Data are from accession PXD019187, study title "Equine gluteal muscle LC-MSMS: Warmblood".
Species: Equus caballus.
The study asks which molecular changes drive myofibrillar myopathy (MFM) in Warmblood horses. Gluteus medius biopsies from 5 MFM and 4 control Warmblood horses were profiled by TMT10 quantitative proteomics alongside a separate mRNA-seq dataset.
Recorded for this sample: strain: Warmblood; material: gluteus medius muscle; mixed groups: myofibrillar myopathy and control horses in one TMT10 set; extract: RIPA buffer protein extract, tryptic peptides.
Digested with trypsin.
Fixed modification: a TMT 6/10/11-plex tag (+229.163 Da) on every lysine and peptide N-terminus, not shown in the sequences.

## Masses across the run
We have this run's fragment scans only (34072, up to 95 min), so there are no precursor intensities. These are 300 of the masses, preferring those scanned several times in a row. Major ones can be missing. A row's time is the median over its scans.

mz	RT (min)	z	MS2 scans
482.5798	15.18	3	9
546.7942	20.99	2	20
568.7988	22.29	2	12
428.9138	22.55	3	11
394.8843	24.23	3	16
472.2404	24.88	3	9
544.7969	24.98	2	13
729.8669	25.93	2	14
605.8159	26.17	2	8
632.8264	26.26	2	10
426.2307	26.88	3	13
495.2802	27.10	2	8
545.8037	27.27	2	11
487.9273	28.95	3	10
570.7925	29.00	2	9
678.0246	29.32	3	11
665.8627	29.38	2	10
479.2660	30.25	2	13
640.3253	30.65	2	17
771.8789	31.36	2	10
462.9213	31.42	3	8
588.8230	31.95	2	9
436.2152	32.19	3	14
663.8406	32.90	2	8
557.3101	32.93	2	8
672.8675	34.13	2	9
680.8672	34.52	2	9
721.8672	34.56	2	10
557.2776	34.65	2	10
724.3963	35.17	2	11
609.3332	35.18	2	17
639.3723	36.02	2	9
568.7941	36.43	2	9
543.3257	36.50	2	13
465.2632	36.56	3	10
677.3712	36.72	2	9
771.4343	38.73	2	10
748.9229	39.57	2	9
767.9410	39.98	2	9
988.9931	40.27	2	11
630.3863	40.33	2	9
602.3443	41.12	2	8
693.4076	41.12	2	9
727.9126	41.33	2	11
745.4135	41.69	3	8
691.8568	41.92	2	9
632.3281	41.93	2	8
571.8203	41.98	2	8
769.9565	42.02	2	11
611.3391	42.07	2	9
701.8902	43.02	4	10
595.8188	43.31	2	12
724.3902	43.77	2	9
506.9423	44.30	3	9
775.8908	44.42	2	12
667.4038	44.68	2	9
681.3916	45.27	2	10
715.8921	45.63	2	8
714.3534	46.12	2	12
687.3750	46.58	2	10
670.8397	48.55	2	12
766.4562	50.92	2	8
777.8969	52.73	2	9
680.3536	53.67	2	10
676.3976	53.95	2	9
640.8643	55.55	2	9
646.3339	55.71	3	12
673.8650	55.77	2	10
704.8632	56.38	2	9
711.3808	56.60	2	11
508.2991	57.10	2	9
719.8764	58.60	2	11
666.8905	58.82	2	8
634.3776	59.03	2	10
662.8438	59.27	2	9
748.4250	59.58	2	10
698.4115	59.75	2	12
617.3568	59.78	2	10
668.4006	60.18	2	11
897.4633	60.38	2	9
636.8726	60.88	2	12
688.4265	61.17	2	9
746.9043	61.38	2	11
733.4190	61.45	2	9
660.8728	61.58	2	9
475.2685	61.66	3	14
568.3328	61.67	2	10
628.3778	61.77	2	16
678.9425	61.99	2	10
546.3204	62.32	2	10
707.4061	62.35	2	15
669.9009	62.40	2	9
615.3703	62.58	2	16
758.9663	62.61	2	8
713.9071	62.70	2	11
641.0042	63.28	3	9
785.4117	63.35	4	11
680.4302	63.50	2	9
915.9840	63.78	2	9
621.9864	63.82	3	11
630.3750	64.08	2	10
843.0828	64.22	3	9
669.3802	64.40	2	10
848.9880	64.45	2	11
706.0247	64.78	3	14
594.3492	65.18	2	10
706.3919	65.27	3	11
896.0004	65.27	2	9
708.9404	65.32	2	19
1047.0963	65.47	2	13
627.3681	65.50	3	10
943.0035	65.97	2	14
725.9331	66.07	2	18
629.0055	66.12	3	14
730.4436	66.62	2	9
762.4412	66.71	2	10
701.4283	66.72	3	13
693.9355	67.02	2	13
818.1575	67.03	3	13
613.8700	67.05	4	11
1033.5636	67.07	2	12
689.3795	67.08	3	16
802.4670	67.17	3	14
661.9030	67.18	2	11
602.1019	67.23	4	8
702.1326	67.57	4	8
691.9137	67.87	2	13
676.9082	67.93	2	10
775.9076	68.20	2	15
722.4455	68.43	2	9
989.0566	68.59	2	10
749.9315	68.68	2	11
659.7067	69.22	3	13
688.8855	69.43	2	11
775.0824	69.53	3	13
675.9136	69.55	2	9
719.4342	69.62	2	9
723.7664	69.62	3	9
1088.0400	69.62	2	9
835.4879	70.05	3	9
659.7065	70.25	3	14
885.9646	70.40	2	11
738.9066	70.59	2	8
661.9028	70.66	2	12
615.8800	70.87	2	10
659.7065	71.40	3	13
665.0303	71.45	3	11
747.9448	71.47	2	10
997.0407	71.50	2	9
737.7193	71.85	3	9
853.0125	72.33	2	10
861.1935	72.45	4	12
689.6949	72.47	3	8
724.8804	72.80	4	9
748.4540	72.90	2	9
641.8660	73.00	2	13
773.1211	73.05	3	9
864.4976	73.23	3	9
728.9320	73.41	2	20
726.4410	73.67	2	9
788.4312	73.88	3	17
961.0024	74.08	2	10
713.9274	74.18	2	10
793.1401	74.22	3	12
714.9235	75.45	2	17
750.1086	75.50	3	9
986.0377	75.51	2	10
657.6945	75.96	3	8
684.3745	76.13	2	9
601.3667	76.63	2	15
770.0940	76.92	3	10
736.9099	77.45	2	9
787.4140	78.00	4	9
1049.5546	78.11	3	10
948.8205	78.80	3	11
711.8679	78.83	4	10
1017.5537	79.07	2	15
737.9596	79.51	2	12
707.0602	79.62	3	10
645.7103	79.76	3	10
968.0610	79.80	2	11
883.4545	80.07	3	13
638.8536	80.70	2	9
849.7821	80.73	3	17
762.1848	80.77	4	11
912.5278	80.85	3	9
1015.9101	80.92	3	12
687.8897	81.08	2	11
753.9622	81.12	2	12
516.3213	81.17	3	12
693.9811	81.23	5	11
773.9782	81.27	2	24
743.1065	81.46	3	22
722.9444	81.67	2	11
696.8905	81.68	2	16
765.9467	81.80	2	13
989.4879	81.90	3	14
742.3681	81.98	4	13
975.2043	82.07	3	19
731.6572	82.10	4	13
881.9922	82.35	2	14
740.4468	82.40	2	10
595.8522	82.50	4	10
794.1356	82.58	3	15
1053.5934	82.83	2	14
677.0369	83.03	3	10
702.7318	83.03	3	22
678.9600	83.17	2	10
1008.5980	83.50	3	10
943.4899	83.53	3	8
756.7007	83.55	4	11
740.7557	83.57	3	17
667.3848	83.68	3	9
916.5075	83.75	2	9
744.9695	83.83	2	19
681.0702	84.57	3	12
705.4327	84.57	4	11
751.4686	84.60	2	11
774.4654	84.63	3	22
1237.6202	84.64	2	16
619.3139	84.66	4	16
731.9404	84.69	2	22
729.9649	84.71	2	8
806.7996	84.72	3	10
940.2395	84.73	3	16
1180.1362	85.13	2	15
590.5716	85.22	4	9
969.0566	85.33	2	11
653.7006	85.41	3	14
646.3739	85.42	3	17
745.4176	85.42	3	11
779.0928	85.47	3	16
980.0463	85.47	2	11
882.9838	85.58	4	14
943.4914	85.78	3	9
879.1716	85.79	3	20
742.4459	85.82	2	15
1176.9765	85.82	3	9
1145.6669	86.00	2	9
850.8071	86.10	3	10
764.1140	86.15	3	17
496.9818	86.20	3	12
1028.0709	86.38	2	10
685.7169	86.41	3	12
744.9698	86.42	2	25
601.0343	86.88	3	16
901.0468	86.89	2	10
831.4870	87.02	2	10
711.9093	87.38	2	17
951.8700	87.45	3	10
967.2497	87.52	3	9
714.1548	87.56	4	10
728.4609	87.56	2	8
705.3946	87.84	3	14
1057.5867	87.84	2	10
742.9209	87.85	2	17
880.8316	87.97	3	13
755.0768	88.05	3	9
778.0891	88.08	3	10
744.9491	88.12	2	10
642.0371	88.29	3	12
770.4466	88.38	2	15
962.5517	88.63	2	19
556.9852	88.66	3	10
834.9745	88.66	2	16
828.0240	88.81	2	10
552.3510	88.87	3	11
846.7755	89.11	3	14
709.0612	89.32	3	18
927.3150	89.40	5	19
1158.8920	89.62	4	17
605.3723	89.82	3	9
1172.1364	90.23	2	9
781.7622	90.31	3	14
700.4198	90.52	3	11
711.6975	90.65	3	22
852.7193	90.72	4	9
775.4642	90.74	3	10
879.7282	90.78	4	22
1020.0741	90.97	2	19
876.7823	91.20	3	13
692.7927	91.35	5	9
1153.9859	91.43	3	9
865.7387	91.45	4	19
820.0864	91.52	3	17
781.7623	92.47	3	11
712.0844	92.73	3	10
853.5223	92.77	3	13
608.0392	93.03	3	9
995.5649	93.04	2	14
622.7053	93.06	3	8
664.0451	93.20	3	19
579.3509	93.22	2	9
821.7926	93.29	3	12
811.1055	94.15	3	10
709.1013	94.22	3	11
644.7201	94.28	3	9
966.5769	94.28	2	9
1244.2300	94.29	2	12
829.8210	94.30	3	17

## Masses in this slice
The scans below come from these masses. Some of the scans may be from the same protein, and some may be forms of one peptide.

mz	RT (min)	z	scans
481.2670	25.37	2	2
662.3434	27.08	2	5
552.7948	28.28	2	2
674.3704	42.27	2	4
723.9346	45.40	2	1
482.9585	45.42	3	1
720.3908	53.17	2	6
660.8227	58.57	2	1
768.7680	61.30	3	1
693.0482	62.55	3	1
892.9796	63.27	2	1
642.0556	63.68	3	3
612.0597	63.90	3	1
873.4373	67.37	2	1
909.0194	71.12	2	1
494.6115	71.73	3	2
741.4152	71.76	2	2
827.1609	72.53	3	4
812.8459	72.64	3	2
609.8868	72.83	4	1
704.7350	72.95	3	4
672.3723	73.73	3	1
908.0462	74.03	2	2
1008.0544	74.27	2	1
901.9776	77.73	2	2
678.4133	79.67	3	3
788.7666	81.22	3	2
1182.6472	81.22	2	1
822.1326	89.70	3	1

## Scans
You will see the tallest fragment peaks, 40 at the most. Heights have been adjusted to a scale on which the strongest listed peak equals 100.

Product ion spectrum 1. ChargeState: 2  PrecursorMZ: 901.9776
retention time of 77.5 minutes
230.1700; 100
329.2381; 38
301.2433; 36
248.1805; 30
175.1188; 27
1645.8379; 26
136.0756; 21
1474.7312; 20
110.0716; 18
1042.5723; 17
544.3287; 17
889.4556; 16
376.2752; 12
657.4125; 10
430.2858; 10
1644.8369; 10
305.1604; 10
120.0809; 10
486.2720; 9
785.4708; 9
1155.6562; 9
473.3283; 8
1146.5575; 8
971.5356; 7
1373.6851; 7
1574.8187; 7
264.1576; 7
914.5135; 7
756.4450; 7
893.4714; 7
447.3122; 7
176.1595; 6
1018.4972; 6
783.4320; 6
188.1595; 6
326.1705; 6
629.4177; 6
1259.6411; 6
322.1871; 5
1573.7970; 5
Marked peaks:
175.1188  y1
322.1871  y2
889.4556  y7
1018.4972  y8
1146.5575  y9
1259.6411  y10
1373.6851  y11
1474.7312  y12
329.2381  b1
430.2858  b2
544.3287  b3
657.4125  b4
785.4708  b5
914.5135  b6
971.5356  b7
1042.5723  b8
1155.6562  b9
305.1604  y2-NH3
301.2433  a1
629.4177  a4
893.4714  parent-NH3++
120.0809  immonium F
136.0756  immonium Y
230.1700  cleaved tag
Ranked matches: {"VTNLQEGAIYYFR": 0.99}
Protein: Titin (TTN, A0A9L0SSX3)

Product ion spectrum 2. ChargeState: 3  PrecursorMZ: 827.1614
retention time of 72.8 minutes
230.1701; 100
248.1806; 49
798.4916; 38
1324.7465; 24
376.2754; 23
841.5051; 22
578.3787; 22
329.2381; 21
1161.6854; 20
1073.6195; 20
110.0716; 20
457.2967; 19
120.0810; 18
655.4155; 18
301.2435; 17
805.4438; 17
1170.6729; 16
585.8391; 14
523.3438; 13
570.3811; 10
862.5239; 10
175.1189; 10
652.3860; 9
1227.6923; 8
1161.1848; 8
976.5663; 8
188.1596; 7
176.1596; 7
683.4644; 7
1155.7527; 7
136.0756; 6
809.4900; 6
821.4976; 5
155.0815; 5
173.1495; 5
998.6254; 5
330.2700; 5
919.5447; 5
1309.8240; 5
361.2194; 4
Marked peaks:
376.2754  y1
523.3438  y2
652.3860  y3
862.5239  y5
919.5447  y6
976.5663  y7
1073.6195  y8
1170.6729  y9
585.8391  y9++
1227.6923  y10
1324.7465  y11
841.5051  y12++
329.2381  b1
457.2967  b2
570.3811  b3
683.4644  b4
798.4916  b5
1155.7527  b6
578.3787  b6++
1309.8240  b8
655.4155  b8++
809.4900  b12++
301.2435  a1
821.4976  parent-NH3+++
155.0815  int PG
120.0810  immonium F
230.1701  cleaved tag
Ranked matches: {"VQILDKPGPPGGPIEFK": 0.99}
Protein: Titin (TTN, A0A9L0SSX3)

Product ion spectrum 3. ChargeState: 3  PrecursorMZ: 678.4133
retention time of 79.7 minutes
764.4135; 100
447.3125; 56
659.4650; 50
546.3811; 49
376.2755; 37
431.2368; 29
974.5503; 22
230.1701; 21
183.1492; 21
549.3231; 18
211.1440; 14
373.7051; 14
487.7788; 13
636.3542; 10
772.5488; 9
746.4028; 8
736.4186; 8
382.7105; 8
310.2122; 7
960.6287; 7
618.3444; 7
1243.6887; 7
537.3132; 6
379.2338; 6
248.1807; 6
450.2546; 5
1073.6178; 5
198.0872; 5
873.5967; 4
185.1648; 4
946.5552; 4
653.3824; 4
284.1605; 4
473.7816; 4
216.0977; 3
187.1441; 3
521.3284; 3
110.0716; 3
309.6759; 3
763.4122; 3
Marked peaks:
376.2755  y1
447.3125  y2
546.3811  y3
659.4650  y4
772.5488  y5
873.5967  y6
960.6287  y7
450.2546  b2
549.3231  b3
636.3542  b4
764.4135  b5
974.5503  b7
1073.6178  b8
618.3444  b4-H2O
746.4028  b5-H2O
1243.6887  b10-H2O
521.3284  a3
736.4186  a5
946.5552  a7
183.1492  int PL-CO
198.0872  int SQ-H2O
211.1440  int PL
216.0977  int SQ
310.2122  int PLV
230.1701  cleaved tag
Ranked matches: {"YGVSQPLVSTIIVAK": 0.99}
Protein: Titin (TTN, A0A9L0SSX3)

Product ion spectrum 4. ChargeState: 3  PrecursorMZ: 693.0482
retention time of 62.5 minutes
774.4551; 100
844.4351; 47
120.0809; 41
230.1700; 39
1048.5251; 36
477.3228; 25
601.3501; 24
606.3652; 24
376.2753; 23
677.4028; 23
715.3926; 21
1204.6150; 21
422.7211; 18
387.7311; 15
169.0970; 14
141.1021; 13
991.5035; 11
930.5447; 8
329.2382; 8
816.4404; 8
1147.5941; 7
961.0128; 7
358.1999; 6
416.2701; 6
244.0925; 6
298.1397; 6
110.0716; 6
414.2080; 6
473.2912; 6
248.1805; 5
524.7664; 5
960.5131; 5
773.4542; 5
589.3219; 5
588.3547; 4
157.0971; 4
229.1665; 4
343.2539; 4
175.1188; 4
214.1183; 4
Marked peaks:
376.2753  y1
477.3228  y2
606.3652  y3
677.4028  y4
774.4551  y5
387.7311  y5++
930.5447  y7
329.2382  b1
416.2701  b2
473.2912  b3
601.3501  b4
715.3926  b5
844.4351  b6
991.5035  b7
1048.5251  b8
1147.5941  b9
1204.6150  b10
588.3547  y3-H2O
816.4404  a6
141.1021  int PA-CO
157.0971  int GV
169.0970  int PA
214.1183  int GVG
244.0925  int NE
298.1397  int PAE
120.0809  immonium F
230.1700  cleaved tag
Ranked matches: {"VSGQNEFGVGVPAETK": 0.99}
Protein: Titin (TTN, A0A9L0SSX3)

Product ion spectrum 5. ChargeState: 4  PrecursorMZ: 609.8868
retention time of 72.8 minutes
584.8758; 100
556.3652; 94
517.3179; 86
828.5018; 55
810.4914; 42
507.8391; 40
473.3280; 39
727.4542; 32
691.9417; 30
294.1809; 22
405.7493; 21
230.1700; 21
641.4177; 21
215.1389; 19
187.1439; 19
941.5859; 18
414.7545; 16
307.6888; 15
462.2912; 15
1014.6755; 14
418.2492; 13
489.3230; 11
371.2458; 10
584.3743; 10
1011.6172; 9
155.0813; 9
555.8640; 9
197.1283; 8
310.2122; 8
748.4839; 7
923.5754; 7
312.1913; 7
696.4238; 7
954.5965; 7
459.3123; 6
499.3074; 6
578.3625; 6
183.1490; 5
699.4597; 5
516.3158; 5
Marked peaks:
473.3280  y2
459.3123  y4++
1014.6755  y5
507.8391  y5++
556.3652  y6++
371.2458  y6+++
584.8758  y7++
641.4177  y8++
691.9417  y9++
748.4839  y10++
418.2492  b2
517.3179  b3
727.4542  b5
828.5018  b6
941.5859  b7
499.3074  b3-H2O
810.4914  b6-H2O
923.5754  b7-H2O
489.3230  a3
699.4597  a5
155.0813  int GP
187.1439  int IT-CO
197.1283  int VP
215.1389  int IT
294.1809  int PIT-H2O
310.2122  int VPI
312.1913  int PIT
230.1700  cleaved tag
Ranked matches: {"TSVPITIITLGPPSKPK": 0.99}
Protein: Titin (TTN, A0A9L0SSX3)

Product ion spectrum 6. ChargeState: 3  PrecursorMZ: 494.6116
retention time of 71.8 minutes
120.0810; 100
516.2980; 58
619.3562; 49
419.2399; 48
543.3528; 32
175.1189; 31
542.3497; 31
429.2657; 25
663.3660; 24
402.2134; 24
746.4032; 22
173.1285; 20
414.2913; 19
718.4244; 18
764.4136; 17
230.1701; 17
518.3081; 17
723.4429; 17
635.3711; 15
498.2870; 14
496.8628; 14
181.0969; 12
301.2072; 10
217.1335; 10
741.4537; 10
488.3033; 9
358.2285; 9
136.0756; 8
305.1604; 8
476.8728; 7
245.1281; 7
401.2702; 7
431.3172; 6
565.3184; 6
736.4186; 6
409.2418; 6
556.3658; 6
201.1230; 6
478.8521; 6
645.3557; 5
Marked peaks:
175.1189  y1
419.2399  y3
518.3081  y4
619.3562  y5
718.4244  y6
301.2072  b1
358.2285  b2
429.2657  b3
516.2980  b4
663.3660  b5
764.4136  b6
305.1604  y2-NH3
402.2134  y3-NH3
498.2870  b4-H2O
645.3557  b5-H2O
746.4032  b6-H2O
401.2702  a3
488.3033  a4
635.3711  a5
736.4186  a6
173.1285  int TV-CO
201.1230  int TV
217.1335  int PF-CO
245.1281  int PF
120.0810  immonium F
230.1701  cleaved tag
Ranked matches: {"AGASFTVTVPFR": 0.99}
Protein: Titin (TTN, A0A9L0SSX3)

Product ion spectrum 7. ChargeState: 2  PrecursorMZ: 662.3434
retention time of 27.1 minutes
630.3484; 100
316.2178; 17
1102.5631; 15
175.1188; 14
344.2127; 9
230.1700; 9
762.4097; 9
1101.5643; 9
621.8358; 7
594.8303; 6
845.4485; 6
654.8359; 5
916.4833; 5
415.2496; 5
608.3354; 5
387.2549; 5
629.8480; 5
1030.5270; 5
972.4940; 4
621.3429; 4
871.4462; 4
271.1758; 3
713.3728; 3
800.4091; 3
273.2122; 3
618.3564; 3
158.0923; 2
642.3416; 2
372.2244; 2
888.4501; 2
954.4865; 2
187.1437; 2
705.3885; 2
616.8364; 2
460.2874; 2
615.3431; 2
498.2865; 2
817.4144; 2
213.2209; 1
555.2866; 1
Marked peaks:
175.1188  y1
460.2874  y4
618.3564  y6
705.3885  y7
762.4097  y8
344.2127  b1
415.2496  b2
158.0923  y1-NH3
271.1758  y2-NH3
372.2244  y3-NH3
845.4485  y9-CH4SO
916.4833  y10-CH4SO
498.2865  b3-CH4SO
642.3416  b5-CH4SO
713.3728  b6-CH4SO
800.4091  b7-CH4SO
871.4462  b8-CH4SO
972.4940  b9-CH4SO
316.2178  a1
387.2549  a2
630.3484  parent-CH4SO++
230.1700  cleaved tag
Ranked matches: {"NAM[Oxidation]GSASATIR": 0.99}
Protein: Titin (TTN, A0A9L0SSX3)

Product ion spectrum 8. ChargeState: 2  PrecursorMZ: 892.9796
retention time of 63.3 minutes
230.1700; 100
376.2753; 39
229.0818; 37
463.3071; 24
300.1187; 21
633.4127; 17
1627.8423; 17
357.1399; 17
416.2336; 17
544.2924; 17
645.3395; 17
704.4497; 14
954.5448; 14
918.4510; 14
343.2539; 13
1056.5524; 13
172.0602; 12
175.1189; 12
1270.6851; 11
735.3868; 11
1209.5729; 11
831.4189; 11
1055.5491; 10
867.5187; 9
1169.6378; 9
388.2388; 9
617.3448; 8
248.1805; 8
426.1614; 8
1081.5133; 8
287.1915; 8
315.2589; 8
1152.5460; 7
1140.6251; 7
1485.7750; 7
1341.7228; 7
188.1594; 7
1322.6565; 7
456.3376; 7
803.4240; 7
Marked peaks:
376.2753  y1
463.3071  y2
633.4127  y4
704.4497  y5
867.5187  y6
954.5448  y7
1140.6251  y8
287.1915  b1
416.2336  b2
544.2924  b3
645.3395  b4
831.4189  b5
918.4510  b6
1081.5133  b7
1152.5460  b8
1209.5729  b9
1322.6565  b10
388.2388  a2
617.3448  a4
803.4240  a5
230.1700  cleaved tag
Ranked matches: {"GEQTWSYAGISK": 0.99}
Protein: Titin (TTN, A0A9L0SSX3)

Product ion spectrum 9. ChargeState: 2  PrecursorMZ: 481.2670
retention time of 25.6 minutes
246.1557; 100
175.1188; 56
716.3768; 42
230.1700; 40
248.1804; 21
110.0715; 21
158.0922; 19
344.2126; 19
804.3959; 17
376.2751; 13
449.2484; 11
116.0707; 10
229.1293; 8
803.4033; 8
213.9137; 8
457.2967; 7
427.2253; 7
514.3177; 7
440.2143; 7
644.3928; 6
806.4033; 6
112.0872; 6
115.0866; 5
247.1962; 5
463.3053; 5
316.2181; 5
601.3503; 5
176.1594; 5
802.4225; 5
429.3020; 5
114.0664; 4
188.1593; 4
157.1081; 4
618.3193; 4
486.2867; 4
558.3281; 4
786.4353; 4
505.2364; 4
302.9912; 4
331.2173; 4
Marked peaks:
175.1188  y1
246.1557  y2
505.2364  y5
618.3193  y6
344.2126  b1
457.2967  b2
514.3177  b3
601.3503  b4
716.3768  b5
157.1081  y1-H2O
158.0922  y1-NH3
229.1293  y2-NH3
316.2181  a1
429.3020  a2
112.0872  immonium R-NH3
230.1700  cleaved tag
Ranked matches: {"NLGSDAR": 0.99}
Protein: Titin (TTN, A0A9L0SSX3)

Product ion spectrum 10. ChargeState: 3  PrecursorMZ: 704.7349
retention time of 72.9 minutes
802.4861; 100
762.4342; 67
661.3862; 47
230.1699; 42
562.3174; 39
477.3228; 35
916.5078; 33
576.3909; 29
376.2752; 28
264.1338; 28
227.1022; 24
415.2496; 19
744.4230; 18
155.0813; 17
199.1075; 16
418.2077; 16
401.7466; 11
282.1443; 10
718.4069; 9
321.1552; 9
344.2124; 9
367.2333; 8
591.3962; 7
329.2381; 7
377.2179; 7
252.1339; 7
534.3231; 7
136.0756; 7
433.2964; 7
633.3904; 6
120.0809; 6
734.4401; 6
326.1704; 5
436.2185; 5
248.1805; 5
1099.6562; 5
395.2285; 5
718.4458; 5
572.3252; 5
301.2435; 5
Marked peaks:
376.2752  y1
477.3228  y2
576.3909  y3
802.4861  y5
401.7466  y5++
1099.6562  y8
344.2124  b1
415.2496  b2
562.3174  b3
661.3862  b4
762.4342  b5
916.5078  b7
744.4230  b5-H2O
534.3231  a3
633.3904  a4
734.4401  a5
155.0813  int PG
199.1075  int TP
227.1022  int PE
252.1339  int PGP
264.1338  int PPS-H2O
282.1443  int PPS
326.1704  int PEV
395.2285  int PPSI
436.2185  int PGPPS
120.0809  immonium F
230.1699  cleaved tag
Ranked matches: {"NAFVTPGPPSIPEVTK": 0.99}
Protein: Titin (TTN, A0A9L0SSX3)

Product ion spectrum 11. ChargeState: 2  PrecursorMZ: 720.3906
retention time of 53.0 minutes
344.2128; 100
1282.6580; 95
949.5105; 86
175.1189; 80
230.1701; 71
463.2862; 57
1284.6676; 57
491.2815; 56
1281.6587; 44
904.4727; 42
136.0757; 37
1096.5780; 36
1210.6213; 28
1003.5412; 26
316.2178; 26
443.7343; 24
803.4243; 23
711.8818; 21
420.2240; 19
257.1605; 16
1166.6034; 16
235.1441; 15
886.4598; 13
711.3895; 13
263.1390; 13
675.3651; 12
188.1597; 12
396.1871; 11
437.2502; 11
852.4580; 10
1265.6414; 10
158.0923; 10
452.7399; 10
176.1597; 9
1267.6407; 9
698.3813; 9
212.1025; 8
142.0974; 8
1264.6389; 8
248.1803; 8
Marked peaks:
175.1189  y1
437.2502  y3
852.4580  y7
949.5105  y8
1096.5780  y9
344.2128  b1
491.2815  b2
675.3651  b4
803.4243  b5
904.4727  b6
1003.5412  b7
1166.6034  b8
158.0923  y1-NH3
257.1605  y2-NH3
420.2240  y3-NH3
886.4598  b6-H2O
316.2178  a1
463.2862  a2
711.3895  parent-H2O++
711.8818  parent-NH3++
235.1441  int VY-CO
263.1390  int VY
136.0757  immonium Y
230.1701  cleaved tag
Ranked matches: {"NFPSQTVYVR": 0.99}
Protein: Titin (TTN, A0A9L0SSX3)

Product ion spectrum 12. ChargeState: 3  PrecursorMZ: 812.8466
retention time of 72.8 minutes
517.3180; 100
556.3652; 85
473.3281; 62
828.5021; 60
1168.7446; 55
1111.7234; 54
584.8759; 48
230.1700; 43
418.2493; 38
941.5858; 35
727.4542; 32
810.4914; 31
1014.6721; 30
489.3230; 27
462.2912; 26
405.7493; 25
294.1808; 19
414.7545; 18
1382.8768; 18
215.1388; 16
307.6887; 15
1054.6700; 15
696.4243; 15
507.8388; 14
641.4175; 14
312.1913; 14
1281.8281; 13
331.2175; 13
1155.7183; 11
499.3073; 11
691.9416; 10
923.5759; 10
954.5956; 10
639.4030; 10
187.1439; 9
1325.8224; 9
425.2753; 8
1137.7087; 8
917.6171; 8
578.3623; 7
The same neutral mass as scan 5, in a different charge state and at about the same time. The peaks in common include scan 5's b7, y2, y5, y5++, y6++, y7++, y8++ and y9++.
Marked peaks:
473.3281  y2
917.6171  y4
1014.6721  y5
507.8388  y5++
1111.7234  y6
556.3652  y6++
1168.7446  y7
584.8759  y7++
1281.8281  y8
641.4175  y8++
1382.8768  y9
691.9416  y9++
331.2175  b1
418.2493  b2
517.3180  b3
727.4542  b5
828.5021  b6
941.5858  b7
1054.6700  b8
1155.7183  b9
1325.8224  b11
499.3073  b3-H2O
810.4914  b6-H2O
923.5759  b7-H2O
1137.7087  b9-H2O
489.3230  a3
187.1439  int IT-CO
215.1388  int IT
294.1808  int PIT-H2O
312.1913  int PIT
425.2753  int PITI
639.4030  int PPSK
230.1700  cleaved tag
Ranked matches: {"TSVPITIITLGPPSKPK": 0.99}
Protein: Titin (TTN, A0A9L0SSX3)

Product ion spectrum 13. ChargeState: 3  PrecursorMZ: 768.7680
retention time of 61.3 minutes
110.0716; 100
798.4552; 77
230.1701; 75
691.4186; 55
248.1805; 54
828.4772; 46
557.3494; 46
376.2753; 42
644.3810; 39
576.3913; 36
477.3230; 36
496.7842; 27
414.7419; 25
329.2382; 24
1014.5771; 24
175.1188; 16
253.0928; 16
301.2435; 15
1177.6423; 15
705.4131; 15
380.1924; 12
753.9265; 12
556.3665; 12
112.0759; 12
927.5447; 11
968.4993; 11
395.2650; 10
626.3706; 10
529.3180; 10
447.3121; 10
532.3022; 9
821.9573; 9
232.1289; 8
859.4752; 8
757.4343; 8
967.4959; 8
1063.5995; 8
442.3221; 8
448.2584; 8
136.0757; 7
Marked peaks:
376.2753  y1
477.3230  y2
576.3913  y3
691.4186  y4
828.4772  y5
414.7419  y5++
927.5447  y6
1014.5771  y7
753.9265  y12++
329.2382  b1
442.3221  b2
557.3494  b3
644.3810  b4
798.4552  b6
1063.5995  b9
1177.6423  b10
821.9573  y14-H2O++
626.3706  b4-H2O
301.2435  a1
253.0928  int HD
380.1924  int PPAN
110.0716  immonium H
230.1701  cleaved tag
Ranked matches: {"VLDSPGPPANISVHDVTK": 0.99}
Protein: Titin (TTN, A0A9L0SSX3)

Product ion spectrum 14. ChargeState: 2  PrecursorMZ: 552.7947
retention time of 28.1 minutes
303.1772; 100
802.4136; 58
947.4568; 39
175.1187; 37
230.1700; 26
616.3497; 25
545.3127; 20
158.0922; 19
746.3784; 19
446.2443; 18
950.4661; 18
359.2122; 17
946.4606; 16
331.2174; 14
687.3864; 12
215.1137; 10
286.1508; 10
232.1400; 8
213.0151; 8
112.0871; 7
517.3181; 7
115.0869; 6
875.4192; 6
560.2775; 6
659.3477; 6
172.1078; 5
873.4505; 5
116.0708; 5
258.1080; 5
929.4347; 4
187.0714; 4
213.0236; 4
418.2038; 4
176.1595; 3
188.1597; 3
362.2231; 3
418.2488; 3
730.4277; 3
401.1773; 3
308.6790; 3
Marked peaks:
175.1187  y1
232.1400  y2
303.1772  y3
418.2038  y4
560.2775  y6
659.3477  y7
746.3784  y8
359.2122  b1
446.2443  b2
545.3127  b3
616.3497  b4
687.3864  b5
802.4136  b6
873.4505  b7
158.0922  y1-NH3
215.1137  y2-NH3
286.1508  y3-NH3
401.1773  y4-NH3
331.2174  a1
418.2488  a2
517.3181  a3
187.0714  int AD
258.1080  int AAD
112.0871  immonium R-NH3
230.1700  cleaved tag
Ranked matches: {"ESVAADAGR": 0.99}
Protein: Titin (TTN, A0A9L0SSX3)

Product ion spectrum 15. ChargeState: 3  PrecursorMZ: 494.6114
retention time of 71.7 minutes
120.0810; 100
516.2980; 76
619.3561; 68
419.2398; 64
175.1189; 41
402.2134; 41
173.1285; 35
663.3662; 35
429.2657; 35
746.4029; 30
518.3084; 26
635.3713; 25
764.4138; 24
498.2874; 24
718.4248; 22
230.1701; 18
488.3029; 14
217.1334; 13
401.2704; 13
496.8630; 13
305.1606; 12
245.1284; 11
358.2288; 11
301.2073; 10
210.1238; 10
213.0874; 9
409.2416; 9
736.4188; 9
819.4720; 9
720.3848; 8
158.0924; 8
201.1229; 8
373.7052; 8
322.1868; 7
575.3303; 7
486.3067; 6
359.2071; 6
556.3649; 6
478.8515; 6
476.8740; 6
The same precursor as scan 6 and at about the same time. The peaks in common include scan 6's b4, b5, b6, y1, y3, y4, y5 and y6.
Marked peaks:
175.1189  y1
322.1868  y2
419.2398  y3
210.1238  y3++
518.3084  y4
619.3561  y5
718.4248  y6
819.4720  y7
301.2073  b1
358.2288  b2
429.2657  b3
516.2980  b4
663.3662  b5
764.4138  b6
158.0924  y1-NH3
305.1606  y2-NH3
402.2134  y3-NH3
498.2874  b4-H2O
746.4029  b6-H2O
401.2704  a3
488.3029  a4
635.3713  a5
736.4188  a6
173.1285  int TV-CO
201.1229  int TV
217.1334  int PF-CO
245.1284  int PF
120.0810  immonium F
230.1701  cleaved tag
Ranked matches: {"AGASFTVTVPFR": 0.99}
Protein: Titin (TTN, A0A9L0SSX3)

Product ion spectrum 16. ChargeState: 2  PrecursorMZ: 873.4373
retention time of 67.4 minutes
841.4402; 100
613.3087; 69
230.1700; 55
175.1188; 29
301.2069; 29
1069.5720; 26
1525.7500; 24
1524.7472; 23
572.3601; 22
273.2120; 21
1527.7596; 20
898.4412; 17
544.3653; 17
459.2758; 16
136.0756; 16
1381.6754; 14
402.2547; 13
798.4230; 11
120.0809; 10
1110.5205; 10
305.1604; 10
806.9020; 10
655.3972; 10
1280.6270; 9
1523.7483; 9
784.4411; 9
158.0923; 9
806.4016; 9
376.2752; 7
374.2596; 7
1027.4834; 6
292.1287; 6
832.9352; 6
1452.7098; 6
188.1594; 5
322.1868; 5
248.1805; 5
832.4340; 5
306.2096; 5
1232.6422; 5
Marked peaks:
175.1188  y1
322.1868  y2
613.3087  y4
898.4412  y7
1027.4834  y8
301.2069  b1
402.2547  b2
459.2758  b3
572.3601  b4
158.0923  y1-NH3
305.1604  y2-NH3
1110.5205  y9-CH4SO
1280.6270  y11-CH4SO
1381.6754  y12-CH4SO
655.3972  b5-CH4SO
784.4411  b6-CH4SO
1069.5720  b9-CH4SO
1232.6422  b10-CH4SO
273.2120  a1
374.2596  a2
544.3653  a4
841.4402  parent-CH4SO++
292.1287  int YQ
120.0809  immonium F
136.0756  immonium Y
230.1700  cleaved tag
Ranked matches: {"ATGLM[Oxidation]EGLDYQFR": 0.99}
Protein: Titin (TTN, A0A9L0SSX3)

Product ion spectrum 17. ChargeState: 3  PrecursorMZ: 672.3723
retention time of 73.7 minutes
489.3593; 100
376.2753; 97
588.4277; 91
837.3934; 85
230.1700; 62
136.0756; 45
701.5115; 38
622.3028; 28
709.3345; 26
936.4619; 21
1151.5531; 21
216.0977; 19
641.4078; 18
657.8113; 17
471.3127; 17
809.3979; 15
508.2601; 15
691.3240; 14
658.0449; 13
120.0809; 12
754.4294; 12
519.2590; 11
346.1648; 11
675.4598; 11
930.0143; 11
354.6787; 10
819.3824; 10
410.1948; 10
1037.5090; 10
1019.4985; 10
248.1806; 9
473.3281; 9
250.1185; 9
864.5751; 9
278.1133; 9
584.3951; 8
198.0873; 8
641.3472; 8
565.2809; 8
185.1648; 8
Marked peaks:
376.2753  y1
489.3593  y2
588.4277  y3
701.5115  y4
864.5751  y5
508.2601  b2
565.2809  b3
622.3028  b4
709.3345  b5
837.3934  b6
936.4619  b7
1037.5090  b8
1151.5531  b9
691.3240  b5-H2O
819.3824  b6-H2O
1019.4985  b8-H2O
809.3979  a6
198.0873  int SQ-H2O
216.0977  int SQ
250.1185  int NY-CO
278.1133  int NY
136.0756  immonium Y
230.1700  cleaved tag
Ranked matches: {"YDGGSQVTNYIVLK": 0.99}
Protein: Titin (TTN, A0A9L0SSX3)

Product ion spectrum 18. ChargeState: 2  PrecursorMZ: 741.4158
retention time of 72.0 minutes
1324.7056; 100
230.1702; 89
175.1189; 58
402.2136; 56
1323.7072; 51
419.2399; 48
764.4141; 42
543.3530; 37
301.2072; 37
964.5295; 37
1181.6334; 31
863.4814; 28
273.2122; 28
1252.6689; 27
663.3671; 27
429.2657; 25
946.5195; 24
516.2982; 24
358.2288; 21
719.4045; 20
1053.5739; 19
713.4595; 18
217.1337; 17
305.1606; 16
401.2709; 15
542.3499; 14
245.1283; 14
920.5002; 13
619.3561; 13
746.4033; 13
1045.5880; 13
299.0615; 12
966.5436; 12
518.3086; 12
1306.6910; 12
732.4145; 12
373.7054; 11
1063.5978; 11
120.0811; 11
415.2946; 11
The same neutral mass as scan 6, at another charge and at about the same time. Shared peaks include scan 6's b3, b4, b5, b6, y1, y3, y4 and y5.
Marked peaks:
175.1189  y1
419.2399  y3
518.3086  y4
619.3561  y5
966.5436  y8
1053.5739  y9
1181.6334  y11
301.2072  b1
358.2288  b2
429.2657  b3
516.2982  b4
663.3671  b5
764.4141  b6
863.4814  b7
964.5295  b8
1063.5978  b9
305.1606  y2-NH3
402.2136  y3-NH3
746.4033  b6-H2O
946.5195  b8-H2O
1045.5880  b9-H2O
273.2122  a1
401.2709  a3
732.4145  parent-H2O++
217.1337  int PF-CO
245.1283  int PF
120.0811  immonium F
230.1702  cleaved tag
Ranked matches: {"AGASFTVTVPFR": 0.99}
Protein: Titin (TTN, A0A9L0SSX3)

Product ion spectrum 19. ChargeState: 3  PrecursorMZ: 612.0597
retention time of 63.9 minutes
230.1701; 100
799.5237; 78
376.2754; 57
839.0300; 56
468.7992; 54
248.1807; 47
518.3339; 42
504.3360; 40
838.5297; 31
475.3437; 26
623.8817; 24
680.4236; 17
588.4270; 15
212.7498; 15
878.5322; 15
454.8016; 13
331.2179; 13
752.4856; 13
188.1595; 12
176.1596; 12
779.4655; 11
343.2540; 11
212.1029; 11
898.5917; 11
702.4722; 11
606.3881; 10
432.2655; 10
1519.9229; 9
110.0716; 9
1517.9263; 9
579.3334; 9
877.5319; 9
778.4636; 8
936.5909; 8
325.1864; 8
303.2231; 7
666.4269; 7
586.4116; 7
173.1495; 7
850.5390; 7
Marked peaks:
376.2754  y1
475.3437  y2
588.4270  y3
702.4722  y4
799.5237  y5
898.5917  y6
752.4856  y9++
331.2179  b1
432.2655  b2
579.3334  b3
936.5909  b4
468.7992  b4++
518.3339  b5++
623.8817  b7++
680.4236  b8++
303.2231  a1
606.3881  parent-NH3+++
212.1029  int PN
325.1864  int PNL
230.1701  cleaved tag
Ranked matches: {"TTFKVPNLVK": 0.99}
Protein: Titin (TTN, A0A9L0SSX3)

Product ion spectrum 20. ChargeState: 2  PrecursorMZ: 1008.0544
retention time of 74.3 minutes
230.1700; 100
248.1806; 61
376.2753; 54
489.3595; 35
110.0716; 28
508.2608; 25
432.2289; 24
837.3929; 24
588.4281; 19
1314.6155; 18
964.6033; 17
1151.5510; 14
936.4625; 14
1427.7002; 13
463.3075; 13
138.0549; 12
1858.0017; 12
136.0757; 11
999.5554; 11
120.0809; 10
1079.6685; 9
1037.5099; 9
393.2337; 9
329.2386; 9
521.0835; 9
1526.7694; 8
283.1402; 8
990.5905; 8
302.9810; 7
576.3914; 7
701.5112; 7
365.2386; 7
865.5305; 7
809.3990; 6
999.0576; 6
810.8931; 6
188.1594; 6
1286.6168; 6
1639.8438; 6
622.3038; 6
Same neutral mass as scan 17, in a different charge state. The peaks in common include that scan's b6, b7, b8, b9, y1, y2, y3 and y4.
Marked peaks:
376.2753  y1
489.3595  y2
588.4281  y3
701.5112  y4
1079.6685  y7
393.2337  b1
508.2608  b2
622.3038  b4
837.3929  b6
936.4625  b7
1037.5099  b8
1151.5510  b9
1314.6155  b10
1427.7002  b11
1526.7694  b12
1639.8438  b13
365.2386  a1
809.3990  a6
1286.6168  a10
999.0576  parent-H2O++
999.5554  parent-NH3++
136.0757  immonium Y
230.1700  cleaved tag
Ranked matches: {"YDGGSQVTNYIVLK": 0.99}
Protein: Titin (TTN, A0A9L0SSX3)

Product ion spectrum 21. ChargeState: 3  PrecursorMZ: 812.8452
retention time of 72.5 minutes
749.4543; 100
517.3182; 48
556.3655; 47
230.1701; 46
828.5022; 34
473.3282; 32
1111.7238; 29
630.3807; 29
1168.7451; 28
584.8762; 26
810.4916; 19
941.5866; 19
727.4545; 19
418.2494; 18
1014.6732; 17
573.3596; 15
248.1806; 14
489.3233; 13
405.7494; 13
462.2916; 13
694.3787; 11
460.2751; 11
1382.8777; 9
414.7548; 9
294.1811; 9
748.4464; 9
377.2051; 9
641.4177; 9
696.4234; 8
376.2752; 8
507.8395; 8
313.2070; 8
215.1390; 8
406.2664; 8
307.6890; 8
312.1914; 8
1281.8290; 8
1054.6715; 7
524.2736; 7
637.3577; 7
Same precursor as scan 12 and at about the same time. Recurring here: that scan's y5++, y6, y6++, y7, y7++, y8, y8++ and y9.
Marked peaks:
376.2752  y1
473.3282  y2
1014.6732  y5
507.8395  y5++
1111.7238  y6
556.3655  y6++
1168.7451  y7
584.8762  y7++
1281.8290  y8
641.4177  y8++
1382.8777  y9
418.2494  b2
517.3182  b3
727.4545  b5
828.5022  b6
941.5866  b7
1054.6715  b8
810.4916  b6-H2O
489.3233  a3
215.1390  int IT
294.1811  int PIT-H2O
312.1914  int PIT
230.1701  cleaved tag
Ranked matches: {"TSVPITIITLGPPSKPK": 0.99}
Protein: Titin (TTN, A0A9L0SSX3)

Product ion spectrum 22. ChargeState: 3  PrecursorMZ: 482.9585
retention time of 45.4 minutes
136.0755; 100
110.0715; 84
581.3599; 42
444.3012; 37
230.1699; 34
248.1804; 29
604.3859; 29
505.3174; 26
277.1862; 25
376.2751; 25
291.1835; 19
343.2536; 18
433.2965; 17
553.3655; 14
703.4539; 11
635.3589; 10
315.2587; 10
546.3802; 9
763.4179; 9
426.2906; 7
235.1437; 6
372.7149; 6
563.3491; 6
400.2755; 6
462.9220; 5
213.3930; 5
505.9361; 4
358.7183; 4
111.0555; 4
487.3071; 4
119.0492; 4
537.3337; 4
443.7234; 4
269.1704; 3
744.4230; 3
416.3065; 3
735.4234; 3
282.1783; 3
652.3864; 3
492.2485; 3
Marked peaks:
376.2751  y1
505.3174  y2
604.3859  y3
703.4539  y4
343.2536  b1
444.3012  b2
581.3599  b3
291.1835  b3++
744.4230  b4
372.7149  b4++
487.3071  y2-H2O
426.2906  b2-H2O
563.3491  b3-H2O
282.1783  b3-H2O++
315.2587  a1
416.3065  a2
553.3655  a3
110.0715  immonium H
136.0755  immonium Y
230.1699  cleaved tag
Ranked matches: {"ITHYVVEK": 0.99}
Protein: Titin (TTN, A0A9L0SSX3)

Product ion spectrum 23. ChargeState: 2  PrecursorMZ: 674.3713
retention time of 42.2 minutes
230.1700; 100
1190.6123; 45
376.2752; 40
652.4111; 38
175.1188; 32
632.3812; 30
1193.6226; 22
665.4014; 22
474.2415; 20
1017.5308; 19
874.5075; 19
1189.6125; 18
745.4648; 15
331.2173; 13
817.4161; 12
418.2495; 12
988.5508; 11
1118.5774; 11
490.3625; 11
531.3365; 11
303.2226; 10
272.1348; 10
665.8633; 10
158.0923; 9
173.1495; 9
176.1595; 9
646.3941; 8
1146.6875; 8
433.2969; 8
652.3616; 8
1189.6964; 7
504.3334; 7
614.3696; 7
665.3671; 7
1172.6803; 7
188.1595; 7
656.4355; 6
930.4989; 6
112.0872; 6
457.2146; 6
Marked peaks:
175.1188  y1
474.2415  y4
817.4161  y7
930.4989  y8
1017.5308  y9
331.2173  b1
418.2495  b2
531.3365  b3
632.3812  b4
745.4648  b5
874.5075  b6
988.5508  b7
158.0923  y1-NH3
272.1348  y2-NH3
457.2146  y4-NH3
614.3696  b4-H2O
303.2226  a1
665.3671  parent-H2O++
665.8633  parent-NH3++
112.0872  immonium R-NH3
230.1700  cleaved tag
Ranked matches: {"TSLTIENANR": 0.99}
Protein: Titin (TTN, A0A9L0SSX3)

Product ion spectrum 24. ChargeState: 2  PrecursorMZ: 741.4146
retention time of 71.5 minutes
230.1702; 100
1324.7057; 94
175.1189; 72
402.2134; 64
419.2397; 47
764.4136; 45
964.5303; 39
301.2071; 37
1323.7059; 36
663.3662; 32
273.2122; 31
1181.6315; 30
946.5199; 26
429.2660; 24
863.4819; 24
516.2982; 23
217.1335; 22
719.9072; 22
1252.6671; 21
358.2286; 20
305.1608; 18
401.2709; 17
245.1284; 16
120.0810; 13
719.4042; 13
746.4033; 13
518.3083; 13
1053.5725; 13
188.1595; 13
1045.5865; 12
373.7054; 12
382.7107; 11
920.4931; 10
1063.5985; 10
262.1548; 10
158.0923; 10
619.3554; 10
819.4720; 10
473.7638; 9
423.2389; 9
The same neutral mass as scan 6, at another charge and at about the same time. Recurring here: that scan's b3, b4, b5, b6, y1, y3, y4 and y5.
Marked peaks:
175.1189  y1
419.2397  y3
518.3083  y4
619.3554  y5
819.4720  y7
1053.5725  y9
1181.6315  y11
301.2071  b1
358.2286  b2
429.2660  b3
516.2982  b4
663.3662  b5
764.4136  b6
863.4819  b7
964.5303  b8
1063.5985  b9
158.0923  y1-NH3
305.1608  y2-NH3
402.2134  y3-NH3
746.4033  b6-H2O
946.5199  b8-H2O
1045.5865  b9-H2O
273.2122  a1
401.2709  a3
217.1335  int PF-CO
245.1284  int PF
120.0810  immonium F
230.1702  cleaved tag
Ranked matches: {"AGASFTVTVPFR": 0.99}
Protein: Titin (TTN, A0A9L0SSX3)

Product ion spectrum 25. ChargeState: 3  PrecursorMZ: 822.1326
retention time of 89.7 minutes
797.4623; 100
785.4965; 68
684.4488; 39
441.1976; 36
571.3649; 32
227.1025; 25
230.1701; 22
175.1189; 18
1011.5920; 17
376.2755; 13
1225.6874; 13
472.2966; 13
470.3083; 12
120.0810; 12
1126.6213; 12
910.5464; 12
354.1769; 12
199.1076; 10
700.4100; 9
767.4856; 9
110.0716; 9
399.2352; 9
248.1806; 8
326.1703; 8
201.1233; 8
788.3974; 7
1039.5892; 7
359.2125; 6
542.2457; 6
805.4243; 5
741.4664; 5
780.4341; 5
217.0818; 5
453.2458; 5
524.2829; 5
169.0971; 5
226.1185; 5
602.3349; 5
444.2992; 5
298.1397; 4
Marked peaks:
175.1189  y1
700.4100  y7
797.4623  y8
399.2352  y8++
910.5464  y9
1039.5892  y10
1126.6213  y11
359.2125  b1
472.2966  b2
571.3649  b3
684.4488  b4
785.4965  b5
1011.5920  b7
1225.6874  b9
780.4341  y8-NH3
767.4856  b5-H2O
199.1076  int TP
201.1233  int LS
217.0818  int SE
226.1185  int PGA
227.1025  int PE
326.1703  int PEV
354.1769  int PGAQ
441.1976  int PEVD
453.2458  int PGAQV
524.2829  int PGAQVA
230.1701  cleaved tag
Ranked matches: {"ELVITPEVDLSEIPGAQVAVR": 0.99}
Protein: Titin (TTN, A0A9L0SSX3)

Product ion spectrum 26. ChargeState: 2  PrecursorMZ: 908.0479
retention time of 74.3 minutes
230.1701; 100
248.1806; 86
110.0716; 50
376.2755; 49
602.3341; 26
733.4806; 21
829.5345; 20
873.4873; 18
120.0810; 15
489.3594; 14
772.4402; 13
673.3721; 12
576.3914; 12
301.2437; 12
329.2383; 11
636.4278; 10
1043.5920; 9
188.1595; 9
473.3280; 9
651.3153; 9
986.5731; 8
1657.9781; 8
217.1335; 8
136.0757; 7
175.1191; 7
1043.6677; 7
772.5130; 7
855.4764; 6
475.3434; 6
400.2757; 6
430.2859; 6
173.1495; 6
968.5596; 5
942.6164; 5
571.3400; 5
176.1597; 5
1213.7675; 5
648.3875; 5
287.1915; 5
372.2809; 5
Marked peaks:
376.2755  y1
475.3434  y2
576.3914  y3
772.5130  y5
829.5345  y6
942.6164  y7
1043.6677  y8
1213.7675  y10
287.1915  b1
400.2757  b2
602.3341  b4
673.3721  b5
772.4402  b6
873.4873  b7
986.5731  b8
1043.5920  b9
855.4764  b7-H2O
968.5596  b8-H2O
372.2809  a2
230.1701  cleaved tag
Ranked matches: {"GLSDAVTIGPVTVK": 0.99}
Protein: Titin (TTN, A0A9L0SSX3)

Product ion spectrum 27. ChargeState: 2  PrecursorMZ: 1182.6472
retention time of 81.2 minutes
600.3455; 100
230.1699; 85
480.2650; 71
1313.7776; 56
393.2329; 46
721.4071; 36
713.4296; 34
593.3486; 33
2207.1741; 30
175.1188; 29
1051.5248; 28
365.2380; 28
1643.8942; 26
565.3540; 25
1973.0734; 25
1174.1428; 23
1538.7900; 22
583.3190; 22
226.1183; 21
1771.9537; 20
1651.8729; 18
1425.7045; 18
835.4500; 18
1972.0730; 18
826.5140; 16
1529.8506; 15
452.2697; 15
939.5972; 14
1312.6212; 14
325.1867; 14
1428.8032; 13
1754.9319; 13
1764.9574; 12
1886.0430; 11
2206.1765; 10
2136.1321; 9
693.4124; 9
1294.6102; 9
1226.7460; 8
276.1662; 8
Marked peaks:
175.1188  y1
276.1662  y2
600.3455  y5
713.4296  y6
826.5140  y7
939.5972  y8
1226.7460  y11
1313.7776  y12
1428.8032  y13
1529.8506  y14
1643.8942  y15
1771.9537  y16
1972.0730  y18
393.2329  b1
480.2650  b2
593.3486  b3
721.4071  b4
835.4500  b5
1051.5248  b7
1312.6212  b10
1425.7045  b11
1538.7900  b12
1651.8729  b13
1764.9574  b14
583.3190  y5-NH3
1754.9319  y16-NH3
1294.6102  b10-H2O
365.2380  a1
452.2697  a2
565.3540  a3
693.4124  a4
1174.1428  parent-NH3++
226.1183  int PQ
325.1867  int PQV
230.1699  cleaved tag
1973.0734  y18 13C
Ranked matches: {"YSIQNTDSSSLLIIPQVTR": 0.99}
Protein: Titin (TTN, A0A9L0SSX3)

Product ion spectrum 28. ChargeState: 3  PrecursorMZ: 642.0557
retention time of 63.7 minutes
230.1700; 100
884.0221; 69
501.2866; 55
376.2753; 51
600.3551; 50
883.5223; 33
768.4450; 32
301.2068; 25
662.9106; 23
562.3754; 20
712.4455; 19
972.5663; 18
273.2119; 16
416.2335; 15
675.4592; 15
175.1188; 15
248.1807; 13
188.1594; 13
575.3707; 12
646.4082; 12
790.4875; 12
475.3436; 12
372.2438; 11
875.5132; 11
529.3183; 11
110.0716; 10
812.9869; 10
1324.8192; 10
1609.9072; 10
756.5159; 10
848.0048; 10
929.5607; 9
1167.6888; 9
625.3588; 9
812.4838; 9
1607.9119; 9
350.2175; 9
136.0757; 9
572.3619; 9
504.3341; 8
Marked peaks:
376.2753  y1
475.3436  y2
562.3754  y3
675.4592  y4
790.4875  y5
1324.8192  y10
662.9106  y10++
712.4455  y11++
812.4838  y13++
301.2068  b1
372.2438  b2
501.2866  b3
600.3551  b4
768.4450  b6
625.3588  b10++
929.5607  y6-NH3
273.2119  a1
572.3619  a4
230.1700  cleaved tag
812.9869  y13++ 13C
Ranked matches: {"AAEVPAPIRDLSVK": 0.99}
Protein: Titin (TTN, A0A9L0SSX3)

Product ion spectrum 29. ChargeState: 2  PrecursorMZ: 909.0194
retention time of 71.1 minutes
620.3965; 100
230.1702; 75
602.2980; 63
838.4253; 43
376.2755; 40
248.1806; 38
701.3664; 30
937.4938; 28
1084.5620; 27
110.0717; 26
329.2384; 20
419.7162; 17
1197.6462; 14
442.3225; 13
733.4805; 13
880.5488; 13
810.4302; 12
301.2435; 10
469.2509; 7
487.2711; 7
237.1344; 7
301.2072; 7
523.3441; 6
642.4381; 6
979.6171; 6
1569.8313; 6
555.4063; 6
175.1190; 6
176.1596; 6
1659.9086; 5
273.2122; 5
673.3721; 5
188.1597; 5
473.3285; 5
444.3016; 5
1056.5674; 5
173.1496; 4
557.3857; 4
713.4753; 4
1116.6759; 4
Marked peaks:
376.2755  y1
523.3441  y2
620.3965  y3
733.4805  y4
880.5488  y5
979.6171  y6
1116.6759  y7
301.2072  b1
487.2711  b3
602.2980  b4
701.3664  b5
838.4253  b6
419.7162  b6++
937.4938  b7
469.2509  b7++
1084.5620  b8
1197.6462  b9
273.2122  a1
673.3721  a5
810.4302  a6
1056.5674  a8
237.1344  int VH
110.0717  immonium H
230.1702  cleaved tag
Ranked matches: {"AGEDVHVFIPFK": 0.99}
Protein: Titin (TTN, A0A9L0SSX3)

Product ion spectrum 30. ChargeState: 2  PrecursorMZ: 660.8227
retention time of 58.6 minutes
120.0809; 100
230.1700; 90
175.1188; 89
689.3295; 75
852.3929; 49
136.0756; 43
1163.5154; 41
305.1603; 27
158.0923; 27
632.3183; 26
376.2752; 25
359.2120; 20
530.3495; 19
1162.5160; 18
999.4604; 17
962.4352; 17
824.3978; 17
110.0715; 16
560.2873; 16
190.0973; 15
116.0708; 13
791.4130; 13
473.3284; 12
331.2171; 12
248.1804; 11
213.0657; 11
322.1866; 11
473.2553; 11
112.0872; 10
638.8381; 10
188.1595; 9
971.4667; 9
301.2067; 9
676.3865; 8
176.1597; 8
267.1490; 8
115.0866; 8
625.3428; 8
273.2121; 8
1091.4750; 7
Marked peaks:
175.1188  y1
322.1866  y2
632.3183  y4
962.4352  y7
359.2120  b1
473.2553  b2
560.2873  b3
689.3295  b4
852.3929  b5
999.4604  b6
158.0923  y1-NH3
305.1603  y2-NH3
331.2171  a1
824.3978  a5
971.4667  a6
112.0872  immonium R-NH3
120.0809  immonium F
136.0756  immonium Y
230.1700  cleaved tag
Ranked matches: {"ENSEYFFR": 0.99}
Protein: Titin (TTN, A0A9L0SSX3)

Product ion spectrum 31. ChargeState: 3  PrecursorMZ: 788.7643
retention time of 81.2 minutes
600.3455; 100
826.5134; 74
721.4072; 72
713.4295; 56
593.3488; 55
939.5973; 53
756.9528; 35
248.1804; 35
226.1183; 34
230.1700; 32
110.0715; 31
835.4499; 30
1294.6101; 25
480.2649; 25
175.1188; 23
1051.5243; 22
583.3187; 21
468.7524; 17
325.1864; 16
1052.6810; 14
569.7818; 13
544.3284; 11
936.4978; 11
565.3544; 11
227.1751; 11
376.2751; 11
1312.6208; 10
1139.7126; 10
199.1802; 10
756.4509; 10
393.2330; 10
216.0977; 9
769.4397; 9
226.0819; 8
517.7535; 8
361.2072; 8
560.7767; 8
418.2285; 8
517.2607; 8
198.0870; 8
The same neutral mass as scan 27, at another charge and at about the same time. Recurring here: scan 27's b5, b7, b10, y1, y5, y6, y7 and y8.
Marked peaks:
175.1188  y1
600.3455  y5
713.4295  y6
826.5134  y7
939.5973  y8
1052.6810  y9
1139.7126  y10
393.2330  b1
480.2649  b2
593.3488  b3
721.4072  b4
835.4499  b5
936.4978  b6
1051.5243  b7
1312.6208  b10
583.3187  y5-NH3
1294.6101  b10-H2O
565.3544  a3
198.0870  int NT-H2O
199.1802  int LL-CO
216.0977  int NT
226.1183  int PQ
227.1751  int LL
325.1864  int PQV
230.1700  cleaved tag
Ranked matches: {"YSIQNTDSSSLLIIPQVTR": 0.99}
Protein: Titin (TTN, A0A9L0SSX3)

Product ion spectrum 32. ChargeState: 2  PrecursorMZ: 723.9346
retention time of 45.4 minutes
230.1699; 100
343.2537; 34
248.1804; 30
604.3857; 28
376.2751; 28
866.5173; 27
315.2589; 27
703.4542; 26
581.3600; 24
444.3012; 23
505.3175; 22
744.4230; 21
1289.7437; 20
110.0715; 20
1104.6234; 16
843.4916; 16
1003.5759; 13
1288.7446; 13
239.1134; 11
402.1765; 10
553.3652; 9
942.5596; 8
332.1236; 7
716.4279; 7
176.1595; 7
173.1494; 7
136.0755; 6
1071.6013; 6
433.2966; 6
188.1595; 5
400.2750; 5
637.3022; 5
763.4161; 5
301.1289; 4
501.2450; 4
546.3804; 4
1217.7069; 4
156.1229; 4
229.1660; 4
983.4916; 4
The same neutral mass as scan 22, at another charge and at about the same time. Shared peaks include scan 22's b1, b2, b3, b4, y1, y2, y3 and y4.
Marked peaks:
376.2751  y1
505.3175  y2
604.3857  y3
703.4542  y4
866.5173  y5
1003.5759  y6
1104.6234  y7
343.2537  b1
444.3012  b2
581.3600  b3
744.4230  b4
843.4916  b5
942.5596  b6
1071.6013  b7
315.2589  a1
553.3652  a3
716.4279  a4
239.1134  int TH
301.1289  int HY
402.1765  int THY
501.2450  int THYV
110.0715  immonium H
136.0755  immonium Y
230.1699  cleaved tag
Ranked matches: {"ITHYVVEK": 0.99}
Protein: Titin (TTN, A0A9L0SSX3)

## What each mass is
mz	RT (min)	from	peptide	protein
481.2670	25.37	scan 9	NLGSDAR	TTN
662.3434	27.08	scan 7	NAM[Oxidation]GSASATIR	TTN
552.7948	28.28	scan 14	ESVAADAGR	TTN
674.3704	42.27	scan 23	TSLTIENANR	TTN
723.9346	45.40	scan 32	ITHYVVEK	TTN
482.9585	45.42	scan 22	ITHYVVEK	TTN
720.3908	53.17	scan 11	NFPSQTVYVR	TTN
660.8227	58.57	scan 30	ENSEYFFR	TTN
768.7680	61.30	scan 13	VLDSPGPPANISVHDVTK	TTN
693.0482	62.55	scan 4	VSGQNEFGVGVPAETK	TTN
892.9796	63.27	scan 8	GEQTWSYAGISK	TTN
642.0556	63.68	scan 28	AAEVPAPIRDLSVK	TTN
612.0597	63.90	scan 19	TTFKVPNLVK	TTN
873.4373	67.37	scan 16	ATGLM[Oxidation]EGLDYQFR	TTN
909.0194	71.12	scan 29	AGEDVHVFIPFK	TTN
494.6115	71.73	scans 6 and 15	AGASFTVTVPFR	TTN
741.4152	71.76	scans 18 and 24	AGASFTVTVPFR	TTN
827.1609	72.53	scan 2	VQILDKPGPPGGPIEFK	TTN
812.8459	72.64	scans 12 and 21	TSVPITIITLGPPSKPK	TTN
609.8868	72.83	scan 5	TSVPITIITLGPPSKPK	TTN
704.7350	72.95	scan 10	NAFVTPGPPSIPEVTK	TTN
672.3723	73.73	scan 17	YDGGSQVTNYIVLK	TTN
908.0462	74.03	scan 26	GLSDAVTIGPVTVK	TTN
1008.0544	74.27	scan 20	YDGGSQVTNYIVLK	TTN
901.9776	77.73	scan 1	VTNLQEGAIYYFR	TTN
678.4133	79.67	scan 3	YGVSQPLVSTIIVAK	TTN
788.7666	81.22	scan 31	YSIQNTDSSSLLIIPQVTR	TTN
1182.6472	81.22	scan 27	YSIQNTDSSSLLIIPQVTR	TTN
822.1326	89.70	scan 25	ELVITPEVDLSEIPGAQVAVR	TTN

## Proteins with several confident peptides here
- Scans 1, 2, 3, 4, 5, 6, 7, 8, 9, 10, 11, 12, 13, 14, 15, 16, 17, 18, 19, 20, 21, 22, 23, 24, 25, 26, 27, 28, 29, 30, 31 and 32: 24 peptides of Titin (TTN, A0A9L0SSX3). These scans cover residues 26132-26143, 26172-26181, 26206-26223, 26270-26298, 26371-26378, 26412-26421, 26470-26478, 26528-26541, 26881-26908, 26930-26937, 26993-27008, 27217-27228, 27243-27268, 27391-27404, 27437-27448, 27474-27508, 27577-27593, 27646-27655, 27669-27683 and 27750-27762 of its 33401 residues.